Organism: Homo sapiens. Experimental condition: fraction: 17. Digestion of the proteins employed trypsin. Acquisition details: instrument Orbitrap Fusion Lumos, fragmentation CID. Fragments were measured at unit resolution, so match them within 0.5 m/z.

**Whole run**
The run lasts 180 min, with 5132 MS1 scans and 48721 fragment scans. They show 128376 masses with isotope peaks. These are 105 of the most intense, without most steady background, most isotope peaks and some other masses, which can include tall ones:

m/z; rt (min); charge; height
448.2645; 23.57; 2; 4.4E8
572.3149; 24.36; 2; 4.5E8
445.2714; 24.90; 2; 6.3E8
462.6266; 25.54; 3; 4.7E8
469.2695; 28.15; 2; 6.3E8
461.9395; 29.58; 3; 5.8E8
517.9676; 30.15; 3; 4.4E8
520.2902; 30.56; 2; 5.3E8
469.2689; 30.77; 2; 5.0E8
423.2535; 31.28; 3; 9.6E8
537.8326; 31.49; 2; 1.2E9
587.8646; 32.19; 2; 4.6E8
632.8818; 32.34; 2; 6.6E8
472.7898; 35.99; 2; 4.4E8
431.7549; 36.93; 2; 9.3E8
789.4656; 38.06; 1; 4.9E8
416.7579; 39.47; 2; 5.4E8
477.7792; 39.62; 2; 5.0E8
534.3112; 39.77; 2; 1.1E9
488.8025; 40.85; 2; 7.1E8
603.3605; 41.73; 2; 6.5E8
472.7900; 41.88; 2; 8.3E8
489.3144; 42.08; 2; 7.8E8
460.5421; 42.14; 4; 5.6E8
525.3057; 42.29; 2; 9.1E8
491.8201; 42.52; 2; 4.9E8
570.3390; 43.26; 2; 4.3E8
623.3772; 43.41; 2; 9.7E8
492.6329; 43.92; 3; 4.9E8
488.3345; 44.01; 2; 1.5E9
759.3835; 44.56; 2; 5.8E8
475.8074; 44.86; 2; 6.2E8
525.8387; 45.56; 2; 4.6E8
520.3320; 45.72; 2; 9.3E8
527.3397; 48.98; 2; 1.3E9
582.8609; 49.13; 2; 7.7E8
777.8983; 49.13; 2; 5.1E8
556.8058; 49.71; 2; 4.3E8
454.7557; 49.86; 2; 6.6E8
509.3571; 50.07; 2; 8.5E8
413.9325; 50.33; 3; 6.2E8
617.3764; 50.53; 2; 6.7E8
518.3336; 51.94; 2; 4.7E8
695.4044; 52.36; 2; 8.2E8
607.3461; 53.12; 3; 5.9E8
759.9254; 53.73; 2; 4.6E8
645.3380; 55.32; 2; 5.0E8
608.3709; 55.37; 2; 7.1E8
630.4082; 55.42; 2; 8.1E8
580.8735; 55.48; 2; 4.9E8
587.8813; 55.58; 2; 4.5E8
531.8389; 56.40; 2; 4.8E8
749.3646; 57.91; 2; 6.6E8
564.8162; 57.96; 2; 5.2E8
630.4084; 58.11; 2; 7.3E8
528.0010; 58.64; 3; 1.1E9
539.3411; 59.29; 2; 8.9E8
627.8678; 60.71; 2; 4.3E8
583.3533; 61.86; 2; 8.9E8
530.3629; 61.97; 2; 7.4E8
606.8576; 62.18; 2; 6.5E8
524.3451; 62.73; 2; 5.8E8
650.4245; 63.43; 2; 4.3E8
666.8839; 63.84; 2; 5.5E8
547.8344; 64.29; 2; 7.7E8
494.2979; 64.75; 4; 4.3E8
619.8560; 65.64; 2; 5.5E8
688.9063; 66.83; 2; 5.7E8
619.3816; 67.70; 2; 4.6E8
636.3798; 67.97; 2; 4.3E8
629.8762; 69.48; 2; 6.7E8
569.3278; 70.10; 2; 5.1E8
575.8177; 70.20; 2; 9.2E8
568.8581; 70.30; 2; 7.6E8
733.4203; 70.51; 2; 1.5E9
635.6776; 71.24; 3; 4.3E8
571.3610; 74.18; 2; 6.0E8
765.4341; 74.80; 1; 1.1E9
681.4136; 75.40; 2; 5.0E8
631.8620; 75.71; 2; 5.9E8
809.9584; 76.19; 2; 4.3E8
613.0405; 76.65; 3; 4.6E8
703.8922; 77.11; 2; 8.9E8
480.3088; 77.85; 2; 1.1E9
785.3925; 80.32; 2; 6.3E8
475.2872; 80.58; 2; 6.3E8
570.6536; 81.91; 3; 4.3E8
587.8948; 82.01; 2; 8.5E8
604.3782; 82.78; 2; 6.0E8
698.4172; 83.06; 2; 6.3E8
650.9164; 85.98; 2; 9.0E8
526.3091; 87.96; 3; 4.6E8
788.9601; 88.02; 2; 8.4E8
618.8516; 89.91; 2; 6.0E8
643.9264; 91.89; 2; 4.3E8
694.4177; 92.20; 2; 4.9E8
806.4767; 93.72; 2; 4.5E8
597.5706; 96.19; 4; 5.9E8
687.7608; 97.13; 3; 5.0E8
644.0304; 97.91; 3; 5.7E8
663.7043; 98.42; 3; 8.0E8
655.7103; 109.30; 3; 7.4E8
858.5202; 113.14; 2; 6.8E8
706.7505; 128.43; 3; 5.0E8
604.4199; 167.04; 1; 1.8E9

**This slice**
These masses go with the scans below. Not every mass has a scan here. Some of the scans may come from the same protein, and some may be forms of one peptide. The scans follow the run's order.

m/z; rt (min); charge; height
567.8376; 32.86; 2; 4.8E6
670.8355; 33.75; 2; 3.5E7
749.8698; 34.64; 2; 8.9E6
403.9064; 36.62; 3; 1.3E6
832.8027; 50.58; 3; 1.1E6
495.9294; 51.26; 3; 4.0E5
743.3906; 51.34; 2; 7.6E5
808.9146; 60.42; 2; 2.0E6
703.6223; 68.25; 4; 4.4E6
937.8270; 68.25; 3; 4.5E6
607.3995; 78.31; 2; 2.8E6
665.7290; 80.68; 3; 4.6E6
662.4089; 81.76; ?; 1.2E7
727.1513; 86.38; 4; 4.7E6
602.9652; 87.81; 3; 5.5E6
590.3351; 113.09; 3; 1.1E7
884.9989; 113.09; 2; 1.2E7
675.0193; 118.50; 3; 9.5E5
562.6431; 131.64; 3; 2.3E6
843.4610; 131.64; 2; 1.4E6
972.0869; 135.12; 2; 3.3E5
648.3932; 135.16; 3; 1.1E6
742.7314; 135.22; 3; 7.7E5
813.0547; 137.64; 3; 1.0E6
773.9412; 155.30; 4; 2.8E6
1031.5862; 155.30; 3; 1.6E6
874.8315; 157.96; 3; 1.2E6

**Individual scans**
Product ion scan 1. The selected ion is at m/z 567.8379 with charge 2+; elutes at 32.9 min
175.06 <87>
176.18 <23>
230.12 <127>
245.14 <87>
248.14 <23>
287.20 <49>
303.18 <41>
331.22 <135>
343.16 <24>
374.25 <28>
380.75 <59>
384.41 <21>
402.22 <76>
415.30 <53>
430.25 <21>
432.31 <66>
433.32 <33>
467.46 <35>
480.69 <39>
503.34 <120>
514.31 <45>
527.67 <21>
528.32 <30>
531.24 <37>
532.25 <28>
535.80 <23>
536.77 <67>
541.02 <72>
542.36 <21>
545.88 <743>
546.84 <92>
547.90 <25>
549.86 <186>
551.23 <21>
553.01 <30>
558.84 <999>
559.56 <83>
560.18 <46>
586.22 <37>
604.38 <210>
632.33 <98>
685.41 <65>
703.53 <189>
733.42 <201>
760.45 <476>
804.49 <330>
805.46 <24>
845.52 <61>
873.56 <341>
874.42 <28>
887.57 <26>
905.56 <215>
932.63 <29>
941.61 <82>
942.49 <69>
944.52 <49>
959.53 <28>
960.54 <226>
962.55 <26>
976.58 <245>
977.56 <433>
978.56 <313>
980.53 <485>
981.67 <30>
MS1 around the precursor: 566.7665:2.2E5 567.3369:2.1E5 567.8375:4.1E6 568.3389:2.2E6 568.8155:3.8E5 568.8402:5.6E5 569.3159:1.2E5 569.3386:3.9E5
Peak labels: 175.06 (y1+), 432.31 (y4+), 531.24 (y5+), 632.33 (y6+), 733.42 (y7+), 804.49 (y8+), 331.22 (b1+), 402.22 (b2+), 503.34 (b3+), 604.38 (b4+), 703.53 (b5+), 760.45 (b6+), 873.56 (b7+), 960.54 (b8+), 245.14 (y2-NH3+), 415.30 (y4-NH3+), 514.31 (y5-NH3+), 685.41 (b5-H2O+), 303.18 (a1+), 374.25 (a2+), 845.52 (a7+), 558.84 (precursor-H2O++), 805.46 (y8+ 13C), 874.42 (b7+ 13C)
Suggested sequence: (tmt)-TATTVGISR
Confidence in the match: 0.99

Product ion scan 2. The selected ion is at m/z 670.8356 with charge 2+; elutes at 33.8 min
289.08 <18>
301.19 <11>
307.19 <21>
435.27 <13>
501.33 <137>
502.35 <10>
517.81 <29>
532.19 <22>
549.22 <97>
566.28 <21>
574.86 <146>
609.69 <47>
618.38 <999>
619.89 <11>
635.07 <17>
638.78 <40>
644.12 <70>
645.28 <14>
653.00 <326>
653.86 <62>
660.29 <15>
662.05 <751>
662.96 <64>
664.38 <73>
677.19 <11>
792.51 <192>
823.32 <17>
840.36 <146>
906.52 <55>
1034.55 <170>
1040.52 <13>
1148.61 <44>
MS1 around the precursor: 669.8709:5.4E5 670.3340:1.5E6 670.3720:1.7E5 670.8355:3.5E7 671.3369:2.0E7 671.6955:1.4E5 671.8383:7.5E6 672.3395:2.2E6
Peak labels: 307.19 (y3+), 435.27 (y4+), 549.22 (y5+), 840.36 (y7+), 301.19 (b1+), 501.33 (b3+), 664.38 (b4+), 792.51 (b5+), 906.52 (b6+), 1034.55 (b7+), 1148.61 (b8+), 532.19 (y5-NH3+), 660.29 (y6-NH3+), 662.05 (precursor-H2O++), 502.35 (b3+ 13C)
Suggested sequence: (tmt)-ASIYQNQNSS
Confidence in the match: 0.99

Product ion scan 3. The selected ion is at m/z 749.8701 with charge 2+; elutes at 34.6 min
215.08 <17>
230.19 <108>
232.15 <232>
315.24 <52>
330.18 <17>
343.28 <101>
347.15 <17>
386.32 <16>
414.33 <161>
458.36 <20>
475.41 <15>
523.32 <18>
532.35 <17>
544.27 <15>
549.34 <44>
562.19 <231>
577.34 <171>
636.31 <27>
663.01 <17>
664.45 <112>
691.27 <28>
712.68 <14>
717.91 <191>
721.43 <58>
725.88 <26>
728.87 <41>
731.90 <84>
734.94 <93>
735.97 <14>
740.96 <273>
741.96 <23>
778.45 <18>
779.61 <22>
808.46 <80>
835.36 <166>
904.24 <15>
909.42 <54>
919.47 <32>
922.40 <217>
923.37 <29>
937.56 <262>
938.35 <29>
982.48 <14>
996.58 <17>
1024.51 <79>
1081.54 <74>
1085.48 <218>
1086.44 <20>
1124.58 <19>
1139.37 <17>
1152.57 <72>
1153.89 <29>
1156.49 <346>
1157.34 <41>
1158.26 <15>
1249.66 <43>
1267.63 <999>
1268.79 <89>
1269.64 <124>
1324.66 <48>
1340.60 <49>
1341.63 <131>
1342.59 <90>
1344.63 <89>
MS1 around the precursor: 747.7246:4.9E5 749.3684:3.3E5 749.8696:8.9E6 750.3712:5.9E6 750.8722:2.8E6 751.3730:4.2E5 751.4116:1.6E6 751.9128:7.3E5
Peak labels: 232.15 (y2+), 347.15 (y3+), 562.19 (y6+), 691.27 (y7+), 835.36 (y9+), 922.40 (y10+), 1085.48 (y11+), 1156.49 (y12+), 343.28 (b1+), 414.33 (b2+), 577.34 (b3+), 664.45 (b4+), 721.43 (b5+), 808.46 (b6+), 937.56 (b7+), 1024.51 (b8+), 1081.54 (b9+), 1152.57 (b10+), 1267.63 (b11+), 1324.66 (b12+), 544.27 (y6-H2O+), 919.47 (b7-H2O+), 1249.66 (b11-H2O+), 315.24 (a1+), 386.32 (a2+), 549.34 (a3+), 636.31 (a4+), 909.42 (a7+), 740.96 (precursor-H2O++), 923.37 (y10+ 13C), 1086.44 (y11+ 13C), 1157.34 (y12+ 13C), 1268.79 (b11+ 13C)
Suggested sequence: (tmt)-LAYSGSESGADGR
Confidence in the match: 0.99

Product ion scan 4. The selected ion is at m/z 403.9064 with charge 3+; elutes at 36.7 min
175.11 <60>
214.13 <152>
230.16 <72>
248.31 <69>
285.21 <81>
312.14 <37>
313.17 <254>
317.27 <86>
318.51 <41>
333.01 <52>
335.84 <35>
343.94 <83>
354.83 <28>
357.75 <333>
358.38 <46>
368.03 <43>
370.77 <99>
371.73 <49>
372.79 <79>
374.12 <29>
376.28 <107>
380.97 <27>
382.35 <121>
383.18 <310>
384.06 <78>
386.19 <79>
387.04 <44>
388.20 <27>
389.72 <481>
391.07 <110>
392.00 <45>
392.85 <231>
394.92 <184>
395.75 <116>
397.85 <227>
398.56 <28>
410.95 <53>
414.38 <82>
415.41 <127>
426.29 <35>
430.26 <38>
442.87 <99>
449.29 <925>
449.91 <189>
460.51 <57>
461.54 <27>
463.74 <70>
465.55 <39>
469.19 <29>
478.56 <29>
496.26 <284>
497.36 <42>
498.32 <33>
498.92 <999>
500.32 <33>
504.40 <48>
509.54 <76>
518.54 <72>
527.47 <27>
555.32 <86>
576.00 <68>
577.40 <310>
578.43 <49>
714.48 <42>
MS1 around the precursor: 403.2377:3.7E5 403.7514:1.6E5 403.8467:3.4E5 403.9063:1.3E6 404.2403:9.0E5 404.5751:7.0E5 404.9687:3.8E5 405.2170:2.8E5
Peak labels: 175.11 (y1+), 312.14 (y2+), 383.18 (y3+), 496.26 (y4+), 317.27 (y5++), 391.07 (y6++), 430.26 (b2+), 577.40 (b3+), 714.48 (b4+), 357.75 (b4++), 414.38 (b5++), 449.91 (b6++), 397.85 (precursor-H2O+++), 384.06 (y3+ 13C), 497.36 (y4+ 13C), 578.43 (b3+ 13C)
Suggested sequence: (tmt)-TVFHLAHR
Confidence in the match: 0.99

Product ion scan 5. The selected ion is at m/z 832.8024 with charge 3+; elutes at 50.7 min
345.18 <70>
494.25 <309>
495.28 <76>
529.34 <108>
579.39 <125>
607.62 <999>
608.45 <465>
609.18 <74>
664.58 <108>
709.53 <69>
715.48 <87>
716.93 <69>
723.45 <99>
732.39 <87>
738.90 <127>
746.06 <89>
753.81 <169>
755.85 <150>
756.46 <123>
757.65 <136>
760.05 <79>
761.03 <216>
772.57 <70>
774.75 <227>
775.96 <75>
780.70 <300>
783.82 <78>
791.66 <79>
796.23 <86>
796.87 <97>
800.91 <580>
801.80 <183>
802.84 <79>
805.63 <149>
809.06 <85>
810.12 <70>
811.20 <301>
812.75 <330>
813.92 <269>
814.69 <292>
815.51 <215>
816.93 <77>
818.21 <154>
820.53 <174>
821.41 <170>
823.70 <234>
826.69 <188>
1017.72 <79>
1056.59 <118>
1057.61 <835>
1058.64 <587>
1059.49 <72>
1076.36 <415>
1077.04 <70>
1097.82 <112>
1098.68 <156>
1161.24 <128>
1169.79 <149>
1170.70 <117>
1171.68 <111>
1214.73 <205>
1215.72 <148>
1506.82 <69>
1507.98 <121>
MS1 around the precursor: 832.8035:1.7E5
Peak labels: nothing assigned
Suggested sequence: no confident match

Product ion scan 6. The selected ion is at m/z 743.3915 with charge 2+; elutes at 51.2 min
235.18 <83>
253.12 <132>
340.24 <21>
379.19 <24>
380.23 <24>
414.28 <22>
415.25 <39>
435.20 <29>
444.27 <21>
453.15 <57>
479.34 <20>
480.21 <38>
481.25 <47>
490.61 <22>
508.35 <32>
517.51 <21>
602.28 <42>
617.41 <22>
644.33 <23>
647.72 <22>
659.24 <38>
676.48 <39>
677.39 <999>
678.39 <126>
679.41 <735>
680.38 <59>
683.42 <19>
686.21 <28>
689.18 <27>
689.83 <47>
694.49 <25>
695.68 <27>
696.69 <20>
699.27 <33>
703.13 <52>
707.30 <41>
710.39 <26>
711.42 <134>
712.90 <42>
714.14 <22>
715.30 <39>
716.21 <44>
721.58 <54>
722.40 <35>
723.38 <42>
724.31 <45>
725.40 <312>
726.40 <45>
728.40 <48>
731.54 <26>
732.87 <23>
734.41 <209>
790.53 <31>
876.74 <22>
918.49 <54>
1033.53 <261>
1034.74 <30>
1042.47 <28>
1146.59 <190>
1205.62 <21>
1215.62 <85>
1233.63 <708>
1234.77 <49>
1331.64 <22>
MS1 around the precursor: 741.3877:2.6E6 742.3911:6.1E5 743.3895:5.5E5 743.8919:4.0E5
Peak labels: 253.12 (y2+), 340.24 (y3+), 453.15 (y4+), 1042.47 (y10+), 444.27 (b2+), 602.28 (b4+), 790.53 (b6+), 918.49 (b7+), 1033.53 (b8+), 1146.59 (b9+), 1233.63 (b10+), 235.18 (y2-H2O+), 435.20 (y4-H2O+), 1215.62 (b10-H2O+), 1205.62 (a10+), 734.41 (precursor-H2O++), 1234.77 (b10+ 13C)
Suggested sequence: (tmt)-TLSASTQDLSPH
Confidence in the match: 0.99

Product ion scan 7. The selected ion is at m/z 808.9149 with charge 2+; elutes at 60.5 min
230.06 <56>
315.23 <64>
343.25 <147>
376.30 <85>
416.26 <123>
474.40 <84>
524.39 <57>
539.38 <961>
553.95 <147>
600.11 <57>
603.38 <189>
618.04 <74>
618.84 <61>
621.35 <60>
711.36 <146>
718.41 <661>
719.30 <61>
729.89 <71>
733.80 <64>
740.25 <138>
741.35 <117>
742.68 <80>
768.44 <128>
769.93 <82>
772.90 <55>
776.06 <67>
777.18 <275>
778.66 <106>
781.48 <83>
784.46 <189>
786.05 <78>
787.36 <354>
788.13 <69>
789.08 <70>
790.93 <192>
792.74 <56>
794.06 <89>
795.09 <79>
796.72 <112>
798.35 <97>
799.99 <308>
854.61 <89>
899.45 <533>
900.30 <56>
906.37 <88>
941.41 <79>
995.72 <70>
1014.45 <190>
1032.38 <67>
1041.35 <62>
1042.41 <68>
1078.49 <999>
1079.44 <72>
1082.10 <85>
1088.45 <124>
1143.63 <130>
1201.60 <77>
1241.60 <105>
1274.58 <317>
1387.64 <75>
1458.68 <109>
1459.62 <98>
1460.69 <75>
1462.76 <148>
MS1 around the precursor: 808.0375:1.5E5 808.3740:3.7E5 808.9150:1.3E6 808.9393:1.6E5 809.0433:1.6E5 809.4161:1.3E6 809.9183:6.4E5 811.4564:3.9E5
Peak labels: 376.30 (y1+), 539.38 (y2+), 711.36 (y4+), 798.35 (y5+), 899.45 (y6+), 1014.45 (y7+), 1143.63 (y8+), 1274.58 (y9+), 343.25 (b1+), 474.40 (b2+), 603.38 (b3+), 718.41 (b4+), 906.37 (b6+), 1078.49 (b8+), 1241.60 (b9+), 781.48 (y5-NH3+), 315.23 (a1+), 799.99 (precursor-H2O++), 719.30 (b4+ 13C), 900.30 (y6+ 13C), 1079.44 (b8+ 13C)
Suggested sequence: (tmt)-IMEDTSGDYK(tmt)
Confidence in the match: 0.99

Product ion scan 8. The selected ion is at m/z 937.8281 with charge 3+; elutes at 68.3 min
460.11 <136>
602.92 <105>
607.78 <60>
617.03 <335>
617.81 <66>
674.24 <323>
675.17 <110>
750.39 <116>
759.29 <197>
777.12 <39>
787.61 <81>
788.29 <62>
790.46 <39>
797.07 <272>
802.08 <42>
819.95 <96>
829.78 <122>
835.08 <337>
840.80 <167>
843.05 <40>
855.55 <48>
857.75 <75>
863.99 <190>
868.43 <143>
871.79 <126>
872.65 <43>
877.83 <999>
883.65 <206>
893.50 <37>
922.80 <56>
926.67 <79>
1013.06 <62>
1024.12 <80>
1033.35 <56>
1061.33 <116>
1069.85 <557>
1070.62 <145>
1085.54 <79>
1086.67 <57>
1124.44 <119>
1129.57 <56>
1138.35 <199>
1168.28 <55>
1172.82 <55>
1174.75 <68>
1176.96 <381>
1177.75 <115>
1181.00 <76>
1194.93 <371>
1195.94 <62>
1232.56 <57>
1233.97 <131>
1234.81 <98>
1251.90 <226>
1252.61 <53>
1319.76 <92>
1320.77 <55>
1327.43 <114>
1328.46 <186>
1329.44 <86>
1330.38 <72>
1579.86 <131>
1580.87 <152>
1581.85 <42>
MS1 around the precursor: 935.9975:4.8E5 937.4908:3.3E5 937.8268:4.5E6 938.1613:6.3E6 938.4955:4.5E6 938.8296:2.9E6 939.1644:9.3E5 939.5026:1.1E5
Peak labels: 1085.54 (y10+), 1328.46 (y12+), 1579.86 (y15+), 790.46 (y15++), 1069.85 (y18++), 1176.96 (y20++), 1233.97 (y21++), 460.11 (b2+), 674.24 (b4+), 788.29 (b5+), 1232.56 (b7+), 617.03 (b7++), 863.99 (b12++), 1138.35 (b18++), 759.29 (b18+++), 1194.93 (b19++), 797.07 (b19+++), 1251.90 (b20++), 835.08 (b20+++), 877.83 (b21+++), 1024.12 (b16-H2O++), 675.17 (b4+ 13C), 1086.67 (y10+ 13C), 1329.44 (y12+ 13C), 1580.87 (y15+ 13C)
Suggested sequence: (tmt)-DDVDNSK(tmt)PGPSRPGPSPLINQY
Confidence in the match: 0.99

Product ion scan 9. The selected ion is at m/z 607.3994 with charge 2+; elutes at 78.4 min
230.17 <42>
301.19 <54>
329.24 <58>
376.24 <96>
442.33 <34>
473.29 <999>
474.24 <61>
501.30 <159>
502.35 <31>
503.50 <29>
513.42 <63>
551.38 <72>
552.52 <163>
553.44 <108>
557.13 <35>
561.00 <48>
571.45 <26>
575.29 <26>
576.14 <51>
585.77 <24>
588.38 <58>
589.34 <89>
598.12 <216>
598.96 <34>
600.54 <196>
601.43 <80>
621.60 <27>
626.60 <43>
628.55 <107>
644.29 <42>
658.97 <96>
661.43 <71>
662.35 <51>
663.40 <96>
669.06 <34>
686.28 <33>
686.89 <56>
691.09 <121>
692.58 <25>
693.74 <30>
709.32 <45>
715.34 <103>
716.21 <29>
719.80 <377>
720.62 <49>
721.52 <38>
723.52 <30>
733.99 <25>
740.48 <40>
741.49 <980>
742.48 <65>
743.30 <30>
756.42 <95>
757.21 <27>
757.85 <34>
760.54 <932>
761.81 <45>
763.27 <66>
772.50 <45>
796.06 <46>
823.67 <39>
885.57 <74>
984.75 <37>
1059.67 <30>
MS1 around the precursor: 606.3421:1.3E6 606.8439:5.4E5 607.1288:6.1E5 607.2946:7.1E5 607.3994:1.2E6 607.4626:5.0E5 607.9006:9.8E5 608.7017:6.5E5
Peak labels: 376.24 (y1+), 473.29 (y2+), 588.38 (y3+), 772.50 (y5+), 885.57 (y6+), 329.24 (b1+), 442.33 (b2+), 513.42 (b3+), 626.60 (b4+), 741.49 (b5+), 723.52 (b5-H2O+), 301.19 (a1+), 474.24 (y2+ 13C), 742.48 (b5+ 13C)
Suggested sequence: (tmt)-VLALDPK(tmt)
Confidence in the match: 0.90
Other candidates: (tmt)-VLAIDPK(tmt), 0.10
Leucine and isoleucine cannot be told apart here.

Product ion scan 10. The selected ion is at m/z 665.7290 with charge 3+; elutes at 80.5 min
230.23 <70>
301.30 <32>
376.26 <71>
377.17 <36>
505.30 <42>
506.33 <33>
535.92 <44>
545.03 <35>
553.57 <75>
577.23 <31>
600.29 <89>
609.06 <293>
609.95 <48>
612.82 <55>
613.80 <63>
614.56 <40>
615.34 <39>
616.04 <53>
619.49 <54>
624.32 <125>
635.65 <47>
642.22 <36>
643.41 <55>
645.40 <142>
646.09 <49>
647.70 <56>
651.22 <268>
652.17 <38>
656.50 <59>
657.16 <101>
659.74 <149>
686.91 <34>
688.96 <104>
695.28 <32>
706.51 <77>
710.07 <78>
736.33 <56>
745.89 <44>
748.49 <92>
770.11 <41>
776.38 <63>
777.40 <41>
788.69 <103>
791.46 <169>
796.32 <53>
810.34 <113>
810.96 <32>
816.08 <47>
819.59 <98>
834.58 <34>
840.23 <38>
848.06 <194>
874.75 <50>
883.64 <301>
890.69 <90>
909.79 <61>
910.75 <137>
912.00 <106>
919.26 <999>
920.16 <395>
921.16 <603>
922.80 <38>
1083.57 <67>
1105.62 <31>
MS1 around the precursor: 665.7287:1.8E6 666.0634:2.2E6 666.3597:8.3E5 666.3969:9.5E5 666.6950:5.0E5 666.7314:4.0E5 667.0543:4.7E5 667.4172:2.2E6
Peak labels: 376.26 (y1+), 505.30 (y2+), 619.49 (y3+), 748.49 (y4+), 1105.62 (y5+), 553.57 (y5++), 645.40 (y7++), 710.07 (y8++), 791.46 (y9++), 848.06 (y10++), 301.30 (b1+), 706.51 (b4+), 890.69 (b6+), 624.32 (b7++), 688.96 (b8++), 810.34 (b10++)
Suggested sequence: (tmt)-ALYEALK(tmt)ENEK(tmt)
Confidence in the match: 0.99

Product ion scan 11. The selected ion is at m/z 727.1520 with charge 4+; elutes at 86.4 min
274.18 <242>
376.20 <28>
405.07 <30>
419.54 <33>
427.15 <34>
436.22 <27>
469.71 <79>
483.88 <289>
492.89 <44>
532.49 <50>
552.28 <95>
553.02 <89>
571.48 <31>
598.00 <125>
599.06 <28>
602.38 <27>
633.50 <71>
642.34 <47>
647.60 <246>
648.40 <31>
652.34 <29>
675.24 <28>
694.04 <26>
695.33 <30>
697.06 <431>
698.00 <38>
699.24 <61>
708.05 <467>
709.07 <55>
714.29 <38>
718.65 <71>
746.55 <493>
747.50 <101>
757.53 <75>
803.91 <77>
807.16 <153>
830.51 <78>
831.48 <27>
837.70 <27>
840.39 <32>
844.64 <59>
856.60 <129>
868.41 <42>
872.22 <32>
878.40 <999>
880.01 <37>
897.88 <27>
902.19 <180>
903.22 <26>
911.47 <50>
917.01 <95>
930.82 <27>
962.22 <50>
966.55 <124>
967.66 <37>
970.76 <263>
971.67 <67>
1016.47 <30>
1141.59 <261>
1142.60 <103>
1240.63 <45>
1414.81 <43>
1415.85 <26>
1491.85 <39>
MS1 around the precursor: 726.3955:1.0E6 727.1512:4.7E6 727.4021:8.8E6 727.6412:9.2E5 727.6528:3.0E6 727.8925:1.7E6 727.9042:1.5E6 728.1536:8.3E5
Peak labels: 274.18 (y2+), 552.28 (y7++), 1414.81 (y10+), 708.05 (y10++), 757.53 (y11++), 807.16 (y12++), 856.60 (y13++), 970.76 (y15++), 966.55 (b7+), 483.88 (b7++), 598.00 (b9++), 697.06 (b11++), 1491.85 (b12+), 844.64 (b14++), 902.19 (b15++), 878.40 (b20+++), 652.34 (b4-NH3+), 647.60 (b10++ or y15+++), 746.55 (b12++ or y18+++), 967.66 (b7+ 13C), 1415.85 (y10+ 13C)
Suggested sequence: (tmt)-RPEGPAEPMVVVPVDVEK(tmt)EDVR
Confidence in the match: 0.99

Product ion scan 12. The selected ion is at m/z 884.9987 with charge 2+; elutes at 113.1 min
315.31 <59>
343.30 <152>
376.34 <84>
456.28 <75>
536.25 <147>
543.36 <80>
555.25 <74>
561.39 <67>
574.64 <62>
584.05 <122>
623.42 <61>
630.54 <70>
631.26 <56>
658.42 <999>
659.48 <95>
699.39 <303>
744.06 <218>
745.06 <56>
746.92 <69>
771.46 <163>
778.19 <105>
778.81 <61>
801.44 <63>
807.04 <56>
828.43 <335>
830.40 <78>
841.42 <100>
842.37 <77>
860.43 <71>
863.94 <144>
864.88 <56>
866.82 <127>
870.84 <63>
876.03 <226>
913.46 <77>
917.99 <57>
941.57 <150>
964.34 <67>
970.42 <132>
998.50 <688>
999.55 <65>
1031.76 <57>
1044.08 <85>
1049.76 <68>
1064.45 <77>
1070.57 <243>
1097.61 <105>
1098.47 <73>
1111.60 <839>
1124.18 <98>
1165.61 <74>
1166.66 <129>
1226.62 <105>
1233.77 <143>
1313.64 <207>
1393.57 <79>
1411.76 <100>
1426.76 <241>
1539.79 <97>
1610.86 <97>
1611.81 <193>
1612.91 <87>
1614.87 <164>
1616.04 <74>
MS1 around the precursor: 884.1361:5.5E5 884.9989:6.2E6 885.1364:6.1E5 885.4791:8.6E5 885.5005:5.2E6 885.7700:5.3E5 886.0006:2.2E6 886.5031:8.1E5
Peak labels: 376.34 (y1+), 536.25 (y2+), 699.39 (y3+), 828.43 (y4+), 998.50 (y6+), 1111.60 (y7+), 1226.62 (y8+), 1313.64 (y9+), 1426.76 (y10+), 343.30 (b1+), 456.28 (b2+), 543.36 (b3+), 658.42 (b4+), 771.46 (b5+), 1070.57 (b8+), 1233.77 (b9+), 1393.57 (b10+), 315.31 (a1+), 630.54 (a4+), 941.57 (b7+ or y5+), 876.03 (precursor-H2O++), 659.48 (b4+ 13C), 999.55 (y6+ 13C)
Suggested sequence: (tmt)-ILSDIGLEYC(cam)K(tmt)
Confidence in the match: 0.99

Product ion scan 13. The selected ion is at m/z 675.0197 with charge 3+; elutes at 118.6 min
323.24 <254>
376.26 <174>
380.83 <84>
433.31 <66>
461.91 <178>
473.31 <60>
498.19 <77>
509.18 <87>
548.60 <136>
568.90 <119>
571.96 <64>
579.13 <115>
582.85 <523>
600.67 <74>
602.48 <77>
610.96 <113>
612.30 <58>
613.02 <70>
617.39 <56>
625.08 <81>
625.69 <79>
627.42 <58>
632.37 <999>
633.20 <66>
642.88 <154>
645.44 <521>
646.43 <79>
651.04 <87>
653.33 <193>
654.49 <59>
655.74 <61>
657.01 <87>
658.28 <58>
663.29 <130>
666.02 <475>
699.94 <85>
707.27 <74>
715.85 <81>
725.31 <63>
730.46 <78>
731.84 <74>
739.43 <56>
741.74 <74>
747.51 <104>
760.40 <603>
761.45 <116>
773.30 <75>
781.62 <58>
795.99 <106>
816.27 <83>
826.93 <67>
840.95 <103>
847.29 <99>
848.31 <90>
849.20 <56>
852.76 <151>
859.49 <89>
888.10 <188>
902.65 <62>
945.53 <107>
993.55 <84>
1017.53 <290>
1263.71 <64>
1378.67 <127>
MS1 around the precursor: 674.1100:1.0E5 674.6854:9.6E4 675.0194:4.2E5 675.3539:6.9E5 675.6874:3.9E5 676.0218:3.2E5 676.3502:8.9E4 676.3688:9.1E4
Peak labels: 376.26 (y1+), 433.31 (y2+), 645.44 (y4+), 323.24 (y4++), 760.40 (y5+), 380.83 (y5++), 859.49 (y6+), 625.69 (y9++), 773.30 (b5+), 1017.53 (b7+), 509.18 (b7++), 582.85 (b8++), 1263.71 (b9+), 632.37 (b9++), 1378.67 (b10+), 795.99 (b12++), 627.42 (y4-H2O+), 761.45 (y5+ 13C)
Suggested sequence: (tmt)-AMIEVEDFVDPN(deam)GK(tmt)
Confidence in the match: 0.98

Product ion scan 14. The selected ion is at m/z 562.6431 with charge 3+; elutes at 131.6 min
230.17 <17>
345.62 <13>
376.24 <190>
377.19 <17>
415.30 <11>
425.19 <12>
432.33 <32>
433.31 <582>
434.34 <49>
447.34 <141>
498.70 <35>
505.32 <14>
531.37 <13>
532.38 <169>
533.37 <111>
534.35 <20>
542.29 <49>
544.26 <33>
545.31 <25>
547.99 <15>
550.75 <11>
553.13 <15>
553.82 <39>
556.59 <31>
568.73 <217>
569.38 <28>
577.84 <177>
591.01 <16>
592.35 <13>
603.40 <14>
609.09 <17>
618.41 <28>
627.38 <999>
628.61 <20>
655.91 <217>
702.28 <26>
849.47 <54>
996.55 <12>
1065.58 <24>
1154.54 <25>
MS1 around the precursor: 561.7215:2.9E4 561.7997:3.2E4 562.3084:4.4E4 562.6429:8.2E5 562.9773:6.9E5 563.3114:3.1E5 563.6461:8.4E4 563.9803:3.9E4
Peak labels: 376.24 (y1+), 433.31 (y2+), 532.38 (y3+), 603.40 (y4+), 702.28 (b4+), 849.47 (b5+), 996.55 (b6+), 498.70 (b6++), 542.29 (b7++), 1154.54 (b8+), 577.84 (b8++), 627.38 (b9++), 655.91 (b10++), 1065.58 (b7-H2O+), 568.73 (b8-H2O++), 618.41 (b9-H2O++), 377.19 (y1+ 13C), 434.34 (y2+ 13C)
Suggested sequence: (tmt)-DLEDFFSAVGK(tmt)
Confidence in the match: 0.99

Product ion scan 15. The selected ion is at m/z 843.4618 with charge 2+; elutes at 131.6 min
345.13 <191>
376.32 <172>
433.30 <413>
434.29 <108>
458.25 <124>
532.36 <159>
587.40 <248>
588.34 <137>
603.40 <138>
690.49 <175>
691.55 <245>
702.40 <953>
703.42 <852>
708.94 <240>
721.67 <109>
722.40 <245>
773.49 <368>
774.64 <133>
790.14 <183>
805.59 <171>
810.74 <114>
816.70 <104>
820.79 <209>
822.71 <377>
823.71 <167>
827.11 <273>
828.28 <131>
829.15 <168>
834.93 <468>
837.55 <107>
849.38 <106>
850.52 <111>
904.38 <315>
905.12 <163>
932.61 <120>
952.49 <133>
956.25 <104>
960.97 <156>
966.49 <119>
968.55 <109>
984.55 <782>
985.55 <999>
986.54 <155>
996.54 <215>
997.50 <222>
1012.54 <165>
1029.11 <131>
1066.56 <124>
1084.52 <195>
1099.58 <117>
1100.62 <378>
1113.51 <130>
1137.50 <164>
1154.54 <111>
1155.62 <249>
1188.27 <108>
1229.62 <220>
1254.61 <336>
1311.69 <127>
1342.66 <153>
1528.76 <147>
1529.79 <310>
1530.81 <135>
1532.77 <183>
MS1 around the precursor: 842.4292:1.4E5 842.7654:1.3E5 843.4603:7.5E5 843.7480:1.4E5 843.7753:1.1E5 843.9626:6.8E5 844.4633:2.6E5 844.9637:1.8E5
The same neutral mass as scan 14, in a different charge state and at about the same time. The peaks in common include that scan's b4+, b5+, b6+, b8+, y1+, y2+, y3+ and y4+.
Peak labels: 376.32 (y1+), 433.30 (y2+), 532.36 (y3+), 603.40 (y4+), 690.49 (y5+), 837.55 (y6+), 984.55 (y7+), 1099.58 (y8+), 345.13 (b1+), 458.25 (b2+), 587.40 (b3+), 702.40 (b4+), 849.38 (b5+), 996.54 (b6+), 1154.54 (b8+), 968.55 (a6+), 834.93 (precursor-H2O++), 434.29 (y2+ 13C)
Suggested sequence: (tmt)-DLEDFFSAVGK(tmt)
Confidence in the match: 0.99

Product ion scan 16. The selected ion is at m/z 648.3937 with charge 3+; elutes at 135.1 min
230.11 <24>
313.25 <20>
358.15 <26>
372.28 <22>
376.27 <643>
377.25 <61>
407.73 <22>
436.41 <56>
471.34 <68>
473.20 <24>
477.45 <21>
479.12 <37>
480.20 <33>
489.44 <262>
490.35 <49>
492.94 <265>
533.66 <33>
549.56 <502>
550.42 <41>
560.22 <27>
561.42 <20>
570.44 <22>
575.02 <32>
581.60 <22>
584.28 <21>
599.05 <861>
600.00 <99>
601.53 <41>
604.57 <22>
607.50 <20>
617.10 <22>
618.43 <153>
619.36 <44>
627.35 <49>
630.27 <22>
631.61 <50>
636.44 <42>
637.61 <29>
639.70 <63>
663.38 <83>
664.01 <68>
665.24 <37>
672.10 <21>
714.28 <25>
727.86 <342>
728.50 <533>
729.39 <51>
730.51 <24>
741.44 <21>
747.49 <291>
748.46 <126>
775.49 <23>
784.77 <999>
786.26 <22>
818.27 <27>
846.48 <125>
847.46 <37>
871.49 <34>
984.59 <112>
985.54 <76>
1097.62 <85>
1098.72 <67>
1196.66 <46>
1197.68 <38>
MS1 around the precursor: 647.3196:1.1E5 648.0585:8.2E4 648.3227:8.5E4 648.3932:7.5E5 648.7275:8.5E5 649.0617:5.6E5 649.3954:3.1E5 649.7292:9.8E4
Peak labels: 376.27 (y1+), 489.44 (y2+), 618.43 (y3+), 747.49 (y4+), 846.48 (y5+), 570.44 (b3+), 871.49 (b6+), 436.41 (b6++), 984.59 (b7+), 492.94 (b7++), 1097.62 (b8+), 549.56 (b8++), 1196.66 (b9+), 599.05 (b9++), 663.38 (b10++), 727.86 (b11++), 784.77 (b12++), 775.49 (b12-H2O++), 377.25 (y1+ 13C), 490.35 (y2+ 13C), 619.36 (y3+ 13C), 748.46 (y4+ 13C), 847.46 (y5+ 13C), 985.54 (b7+ 13C), 1098.72 (b8+ 13C), 1197.68 (b9+ 13C)
Suggested sequence: (tmt)-IINPM(ox)GLLVEELK(tmt)
Confidence in the match: 0.99

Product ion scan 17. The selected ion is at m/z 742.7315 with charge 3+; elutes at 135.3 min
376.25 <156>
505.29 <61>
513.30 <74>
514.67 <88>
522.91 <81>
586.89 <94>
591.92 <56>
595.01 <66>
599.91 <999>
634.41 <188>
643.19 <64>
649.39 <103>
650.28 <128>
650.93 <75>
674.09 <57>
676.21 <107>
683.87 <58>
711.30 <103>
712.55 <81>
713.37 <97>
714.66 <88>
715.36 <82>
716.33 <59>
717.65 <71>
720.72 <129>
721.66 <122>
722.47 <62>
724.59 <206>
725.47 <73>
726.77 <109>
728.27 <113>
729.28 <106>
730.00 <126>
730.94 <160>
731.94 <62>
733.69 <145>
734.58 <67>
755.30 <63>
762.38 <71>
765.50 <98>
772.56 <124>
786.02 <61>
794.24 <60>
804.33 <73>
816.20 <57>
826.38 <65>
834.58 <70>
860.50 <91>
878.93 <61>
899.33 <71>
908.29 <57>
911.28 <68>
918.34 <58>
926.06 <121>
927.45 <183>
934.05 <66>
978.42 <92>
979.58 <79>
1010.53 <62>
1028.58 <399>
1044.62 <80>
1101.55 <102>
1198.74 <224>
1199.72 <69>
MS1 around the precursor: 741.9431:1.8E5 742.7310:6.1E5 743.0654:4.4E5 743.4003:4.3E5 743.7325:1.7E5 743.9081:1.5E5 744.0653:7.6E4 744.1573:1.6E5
Peak labels: 634.41 (y5+), 860.50 (y7+), 1044.62 (y9+), 522.91 (y9++), 1101.55 (y10+), 1198.74 (y11+), 599.91 (y11++), 650.28 (y12++), 927.45 (b6+), 1028.58 (b7+), 683.87 (b11++), 1010.53 (b7-H2O+), 1199.72 (y11+ 13C)
Suggested sequence: (tmt)-LDDPAWTPGPSLLSLQMR
Confidence in the match: 0.90

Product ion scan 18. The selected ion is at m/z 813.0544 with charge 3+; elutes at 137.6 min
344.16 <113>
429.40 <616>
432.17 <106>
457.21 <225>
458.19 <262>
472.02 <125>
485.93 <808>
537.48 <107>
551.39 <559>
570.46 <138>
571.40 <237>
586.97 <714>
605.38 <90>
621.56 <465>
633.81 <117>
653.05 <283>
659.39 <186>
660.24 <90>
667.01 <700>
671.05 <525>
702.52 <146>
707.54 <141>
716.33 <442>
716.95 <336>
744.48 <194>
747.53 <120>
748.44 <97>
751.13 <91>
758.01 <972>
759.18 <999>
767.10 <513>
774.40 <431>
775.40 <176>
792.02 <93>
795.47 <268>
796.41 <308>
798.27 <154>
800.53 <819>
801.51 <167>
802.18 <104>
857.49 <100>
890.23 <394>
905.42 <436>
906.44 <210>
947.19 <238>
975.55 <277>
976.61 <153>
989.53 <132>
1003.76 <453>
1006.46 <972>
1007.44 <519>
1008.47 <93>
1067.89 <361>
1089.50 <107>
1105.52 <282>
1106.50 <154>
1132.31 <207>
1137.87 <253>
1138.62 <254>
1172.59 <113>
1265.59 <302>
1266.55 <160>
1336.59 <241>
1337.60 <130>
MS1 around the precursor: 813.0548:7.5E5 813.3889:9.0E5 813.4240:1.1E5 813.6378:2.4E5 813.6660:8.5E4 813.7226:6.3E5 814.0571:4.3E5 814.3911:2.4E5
Peak labels: 432.17 (y3+), 659.39 (y5+), 774.40 (y6+), 905.42 (y7+), 1006.46 (y8+), 1105.52 (y9+), 1265.59 (y10+), 1336.59 (y11+), 458.19 (b2+), 605.38 (b3+), 857.49 (b5+), 429.40 (b5++), 485.93 (b6++), 551.39 (b7++), 1172.59 (b8+), 586.97 (b8++), 667.01 (b9++), 716.33 (b10++), 767.10 (b11++), 890.23 (b13++), 947.19 (b14++), 1003.76 (b15++), 1067.89 (b16++), 1132.31 (b17++), 707.54 (b10-H2O++), 758.01 (b11-H2O++), 660.24 (y5+ 13C), 775.40 (y6+ 13C), 906.44 (y7+ 13C), 1007.44 (y8+ 13C), 1106.50 (y9+ 13C), 1266.55 (y10+ 13C), 1337.60 (y11+ 13C)
Suggested sequence: (tmt)-DIFHDLMAC(cam)VTMDNLQER
Confidence in the match: 0.99

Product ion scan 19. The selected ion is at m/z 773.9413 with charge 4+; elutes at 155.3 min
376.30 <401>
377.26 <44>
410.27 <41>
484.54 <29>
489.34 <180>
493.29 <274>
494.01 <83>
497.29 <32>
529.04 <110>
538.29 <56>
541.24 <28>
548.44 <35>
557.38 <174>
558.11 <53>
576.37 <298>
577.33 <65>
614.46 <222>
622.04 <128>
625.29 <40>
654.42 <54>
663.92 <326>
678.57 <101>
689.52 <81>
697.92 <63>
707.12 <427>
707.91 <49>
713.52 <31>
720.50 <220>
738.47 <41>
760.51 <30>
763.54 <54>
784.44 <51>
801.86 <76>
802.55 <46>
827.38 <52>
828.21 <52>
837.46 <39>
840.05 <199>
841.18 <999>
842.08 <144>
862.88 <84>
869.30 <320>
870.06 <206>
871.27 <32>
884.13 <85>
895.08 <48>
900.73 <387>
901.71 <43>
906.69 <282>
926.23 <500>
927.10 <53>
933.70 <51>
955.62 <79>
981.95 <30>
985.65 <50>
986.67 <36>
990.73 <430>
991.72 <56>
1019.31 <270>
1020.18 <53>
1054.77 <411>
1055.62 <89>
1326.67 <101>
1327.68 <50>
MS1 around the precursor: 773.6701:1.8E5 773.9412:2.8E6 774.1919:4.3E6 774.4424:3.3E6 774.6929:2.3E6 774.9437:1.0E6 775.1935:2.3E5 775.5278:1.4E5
Peak labels: 376.30 (y1+), 489.34 (y2+), 576.37 (y3+), 689.52 (y4+), 760.51 (y5+), 985.65 (y7+), 493.29 (y7++), 529.04 (y8++), 557.38 (y9++), 622.04 (y10++), 678.57 (y11++), 707.12 (y12++), 763.54 (y13++), 827.38 (y14++), 884.13 (y15++), 933.70 (y16++), 713.52 (b4+), 614.46 (b9++), 1326.67 (b10+), 663.92 (b10++), 720.50 (b11++), 784.44 (b12++), 841.18 (b13++), 869.30 (b14++), 926.23 (b15++), 990.73 (b16++), 1019.31 (b17++), 1054.77 (b18++), 697.92 (y12-H2O++), 377.26 (y1+ 13C), 577.33 (y3+ 13C), 986.67 (y7+ 13C), 1327.68 (b10+ 13C)
Suggested sequence: (tmt)-C(cam)LPLEEGQAVLQLGIEGAPQALSIK(tmt)
Confidence in the match: 0.99

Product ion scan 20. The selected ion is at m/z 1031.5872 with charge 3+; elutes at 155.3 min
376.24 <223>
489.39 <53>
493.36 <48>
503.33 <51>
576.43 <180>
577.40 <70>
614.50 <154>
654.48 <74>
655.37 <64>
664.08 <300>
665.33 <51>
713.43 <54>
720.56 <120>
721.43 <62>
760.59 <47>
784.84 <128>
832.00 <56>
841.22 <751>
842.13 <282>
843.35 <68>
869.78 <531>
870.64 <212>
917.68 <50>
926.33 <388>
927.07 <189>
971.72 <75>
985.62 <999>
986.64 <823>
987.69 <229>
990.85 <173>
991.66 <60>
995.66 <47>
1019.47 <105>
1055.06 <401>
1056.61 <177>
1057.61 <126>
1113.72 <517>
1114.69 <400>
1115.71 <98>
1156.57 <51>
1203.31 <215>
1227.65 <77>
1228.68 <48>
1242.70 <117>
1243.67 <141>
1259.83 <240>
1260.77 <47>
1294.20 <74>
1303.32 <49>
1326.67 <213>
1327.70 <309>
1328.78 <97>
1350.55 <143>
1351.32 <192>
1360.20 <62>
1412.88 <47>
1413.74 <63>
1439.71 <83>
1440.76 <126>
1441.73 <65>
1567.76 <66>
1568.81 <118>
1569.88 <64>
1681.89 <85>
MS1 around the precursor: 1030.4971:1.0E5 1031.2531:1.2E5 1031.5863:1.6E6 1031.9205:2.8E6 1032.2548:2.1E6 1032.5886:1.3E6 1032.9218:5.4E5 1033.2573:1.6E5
Same neutral mass as scan 19, in a different charge state and at about the same time. The peaks in common include scan 19's b17++, b18++, y1+, y2+, y3+, y5+, y7+ and y7++.
Peak labels: 376.24 (y1+), 489.39 (y2+), 576.43 (y3+), 760.59 (y5+), 985.62 (y7+), 493.36 (y7++), 1056.61 (y8+), 1113.72 (y9+), 1242.70 (y10+), 1412.88 (y12+), 503.33 (b2+), 713.43 (b4+), 1156.57 (b8+), 1227.65 (b9+), 614.50 (b9++), 1326.67 (b10+), 664.08 (b10++), 1439.71 (b11+), 720.56 (b11++), 1567.76 (b12+), 784.84 (b12++), 841.22 (b13++), 869.78 (b14++), 926.33 (b15++), 990.85 (b16++), 1019.47 (b17++), 1055.06 (b18++), 832.00 (b13-H2O++), 577.40 (y3+ 13C), 1057.61 (y8+ 13C), 1114.69 (y9+ 13C), 1228.68 (b9+ 13C)
Suggested sequence: (tmt)-C(cam)LPLEEGQAVLQLGIEGAPQALSIK(tmt)
Confidence in the match: 0.99

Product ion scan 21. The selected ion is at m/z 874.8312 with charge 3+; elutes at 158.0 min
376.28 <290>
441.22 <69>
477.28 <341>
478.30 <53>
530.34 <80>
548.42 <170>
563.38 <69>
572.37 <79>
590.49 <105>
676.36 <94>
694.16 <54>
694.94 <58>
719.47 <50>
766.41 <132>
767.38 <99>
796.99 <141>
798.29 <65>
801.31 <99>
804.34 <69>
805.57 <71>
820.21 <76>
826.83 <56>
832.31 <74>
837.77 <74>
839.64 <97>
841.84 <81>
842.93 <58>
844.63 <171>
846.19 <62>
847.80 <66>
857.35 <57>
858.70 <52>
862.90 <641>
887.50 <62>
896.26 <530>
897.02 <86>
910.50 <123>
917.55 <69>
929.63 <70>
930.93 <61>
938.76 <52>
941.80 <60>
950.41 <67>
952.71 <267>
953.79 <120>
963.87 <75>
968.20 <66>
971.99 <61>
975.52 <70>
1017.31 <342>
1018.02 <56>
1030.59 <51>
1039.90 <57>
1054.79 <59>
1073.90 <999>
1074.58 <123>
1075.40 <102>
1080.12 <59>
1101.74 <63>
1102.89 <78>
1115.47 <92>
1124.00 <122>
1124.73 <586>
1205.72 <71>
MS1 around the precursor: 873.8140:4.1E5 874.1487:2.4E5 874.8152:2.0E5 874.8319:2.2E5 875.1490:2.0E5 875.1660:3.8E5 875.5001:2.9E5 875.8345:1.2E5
Peak labels: 376.28 (y1+), 477.28 (y2+), 590.49 (y3+), 719.47 (y4+), 1030.59 (y16++), 563.38 (b3+), 839.64 (b13++), 896.26 (b14++), 952.71 (b15++), 1017.31 (b16++), 1124.00 (b18++), 572.37 (y3-H2O+), 766.41 (b12-H2O++), 1073.90 (b17++ or y7+), 1115.47 (y18++ or b18-H2O++), 478.30 (y2+ 13C)
Suggested sequence: (tmt)-YGIPQGEALDIYQIIELTK(tmt)
Confidence in the match: 0.99

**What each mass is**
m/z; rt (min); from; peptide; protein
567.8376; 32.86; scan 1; (tmt)-TATTVGISR; POLG
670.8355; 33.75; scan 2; (tmt)-ASIYQNQNSS; DPF2
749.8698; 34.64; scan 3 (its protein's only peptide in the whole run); (tmt)-LAYSGSESGADGR; KIAA0930 (rests on one peptide)
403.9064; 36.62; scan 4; (tmt)-TVFHLAHR; GBF1
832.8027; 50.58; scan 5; unknown; -
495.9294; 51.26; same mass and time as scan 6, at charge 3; (tmt)-TLSASTQDLSPH; KLC3
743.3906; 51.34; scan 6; (tmt)-TLSASTQDLSPH; KLC3
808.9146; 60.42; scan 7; (tmt)-IMEDTSGDYK(tmt); ANXA8 (or a close relative)
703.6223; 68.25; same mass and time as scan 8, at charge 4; (tmt)-DDVDNSK(tmt)PGPSRPGPSPLINQY; GBF1
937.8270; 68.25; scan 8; (tmt)-DDVDNSK(tmt)PGPSRPGPSPLINQY; GBF1
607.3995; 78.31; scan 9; (tmt)-VLALDPK(tmt); ADNP (or a close relative)
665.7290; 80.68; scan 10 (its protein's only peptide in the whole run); (tmt)-ALYEALK(tmt)ENEK(tmt); GMNN (rests on one peptide)
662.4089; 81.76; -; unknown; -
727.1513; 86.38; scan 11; (tmt)-RPEGPAEPMVVVPVDVEK(tmt)EDVR; PTK2B
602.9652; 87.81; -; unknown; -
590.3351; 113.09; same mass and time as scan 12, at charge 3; (tmt)-ILSDIGLEYC(cam)K(tmt); ADNP
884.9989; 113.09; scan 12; (tmt)-ILSDIGLEYC(cam)K(tmt); ADNP
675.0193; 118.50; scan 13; (tmt)-AMIEVEDFVDPN(deam)GK(tmt); GBF1
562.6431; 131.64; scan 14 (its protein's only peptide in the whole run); (tmt)-DLEDFFSAVGK(tmt); RBM23 (rests on one peptide)
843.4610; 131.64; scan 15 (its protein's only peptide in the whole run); (tmt)-DLEDFFSAVGK(tmt); RBM23 (rests on one peptide)
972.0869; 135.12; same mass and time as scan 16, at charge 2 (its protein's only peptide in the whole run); (tmt)-IINPM(ox)GLLVEELK(tmt); MRPL44 (rests on one peptide)
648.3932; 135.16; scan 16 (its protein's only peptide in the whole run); (tmt)-IINPM(ox)GLLVEELK(tmt); MRPL44 (rests on one peptide)
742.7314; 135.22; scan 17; (tmt)-LDDPAWTPGPSLLSLQMR; POLG
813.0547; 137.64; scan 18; (tmt)-DIFHDLMAC(cam)VTMDNLQER; SRGAP2
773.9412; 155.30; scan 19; (tmt)-C(cam)LPLEEGQAVLQLGIEGAPQALSIK(tmt); PTK2B
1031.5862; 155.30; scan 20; (tmt)-C(cam)LPLEEGQAVLQLGIEGAPQALSIK(tmt); PTK2B
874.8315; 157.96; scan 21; (tmt)-YGIPQGEALDIYQIIELTK(tmt); POLG

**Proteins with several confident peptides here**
- Scans 1, 17 and 21: 3 peptides of DNA polymerase subunit gamma-1 (POLG, P54098). These scans cover residues 580-597, 935-943 and 1210-1228 of its 1239 residues.
- Scans 4, 8 and 13: 3 peptides of Golgi-specific brefeldin A-resistance guanine nucleotide exchange factor 1 (GBF1, Q92538). These scans cover residues 1012-1019, 1047-1060 and 1353-1374 of its 1860 residues.
- Scans 9 and 12: 2 peptides of Activity-dependent neuroprotector homeobox protein (ADNP, Q9H2P0). These scans cover residues 22-32 and 751-757 of its 1102 residues. 1 of the peptides could also come from a close relative.
- Scans 11, 19 and 20: 2 peptides of Protein-tyrosine kinase 2-beta (PTK2B, Q14289). These scans cover residues 18-39 and 310-334 of its 1009 residues.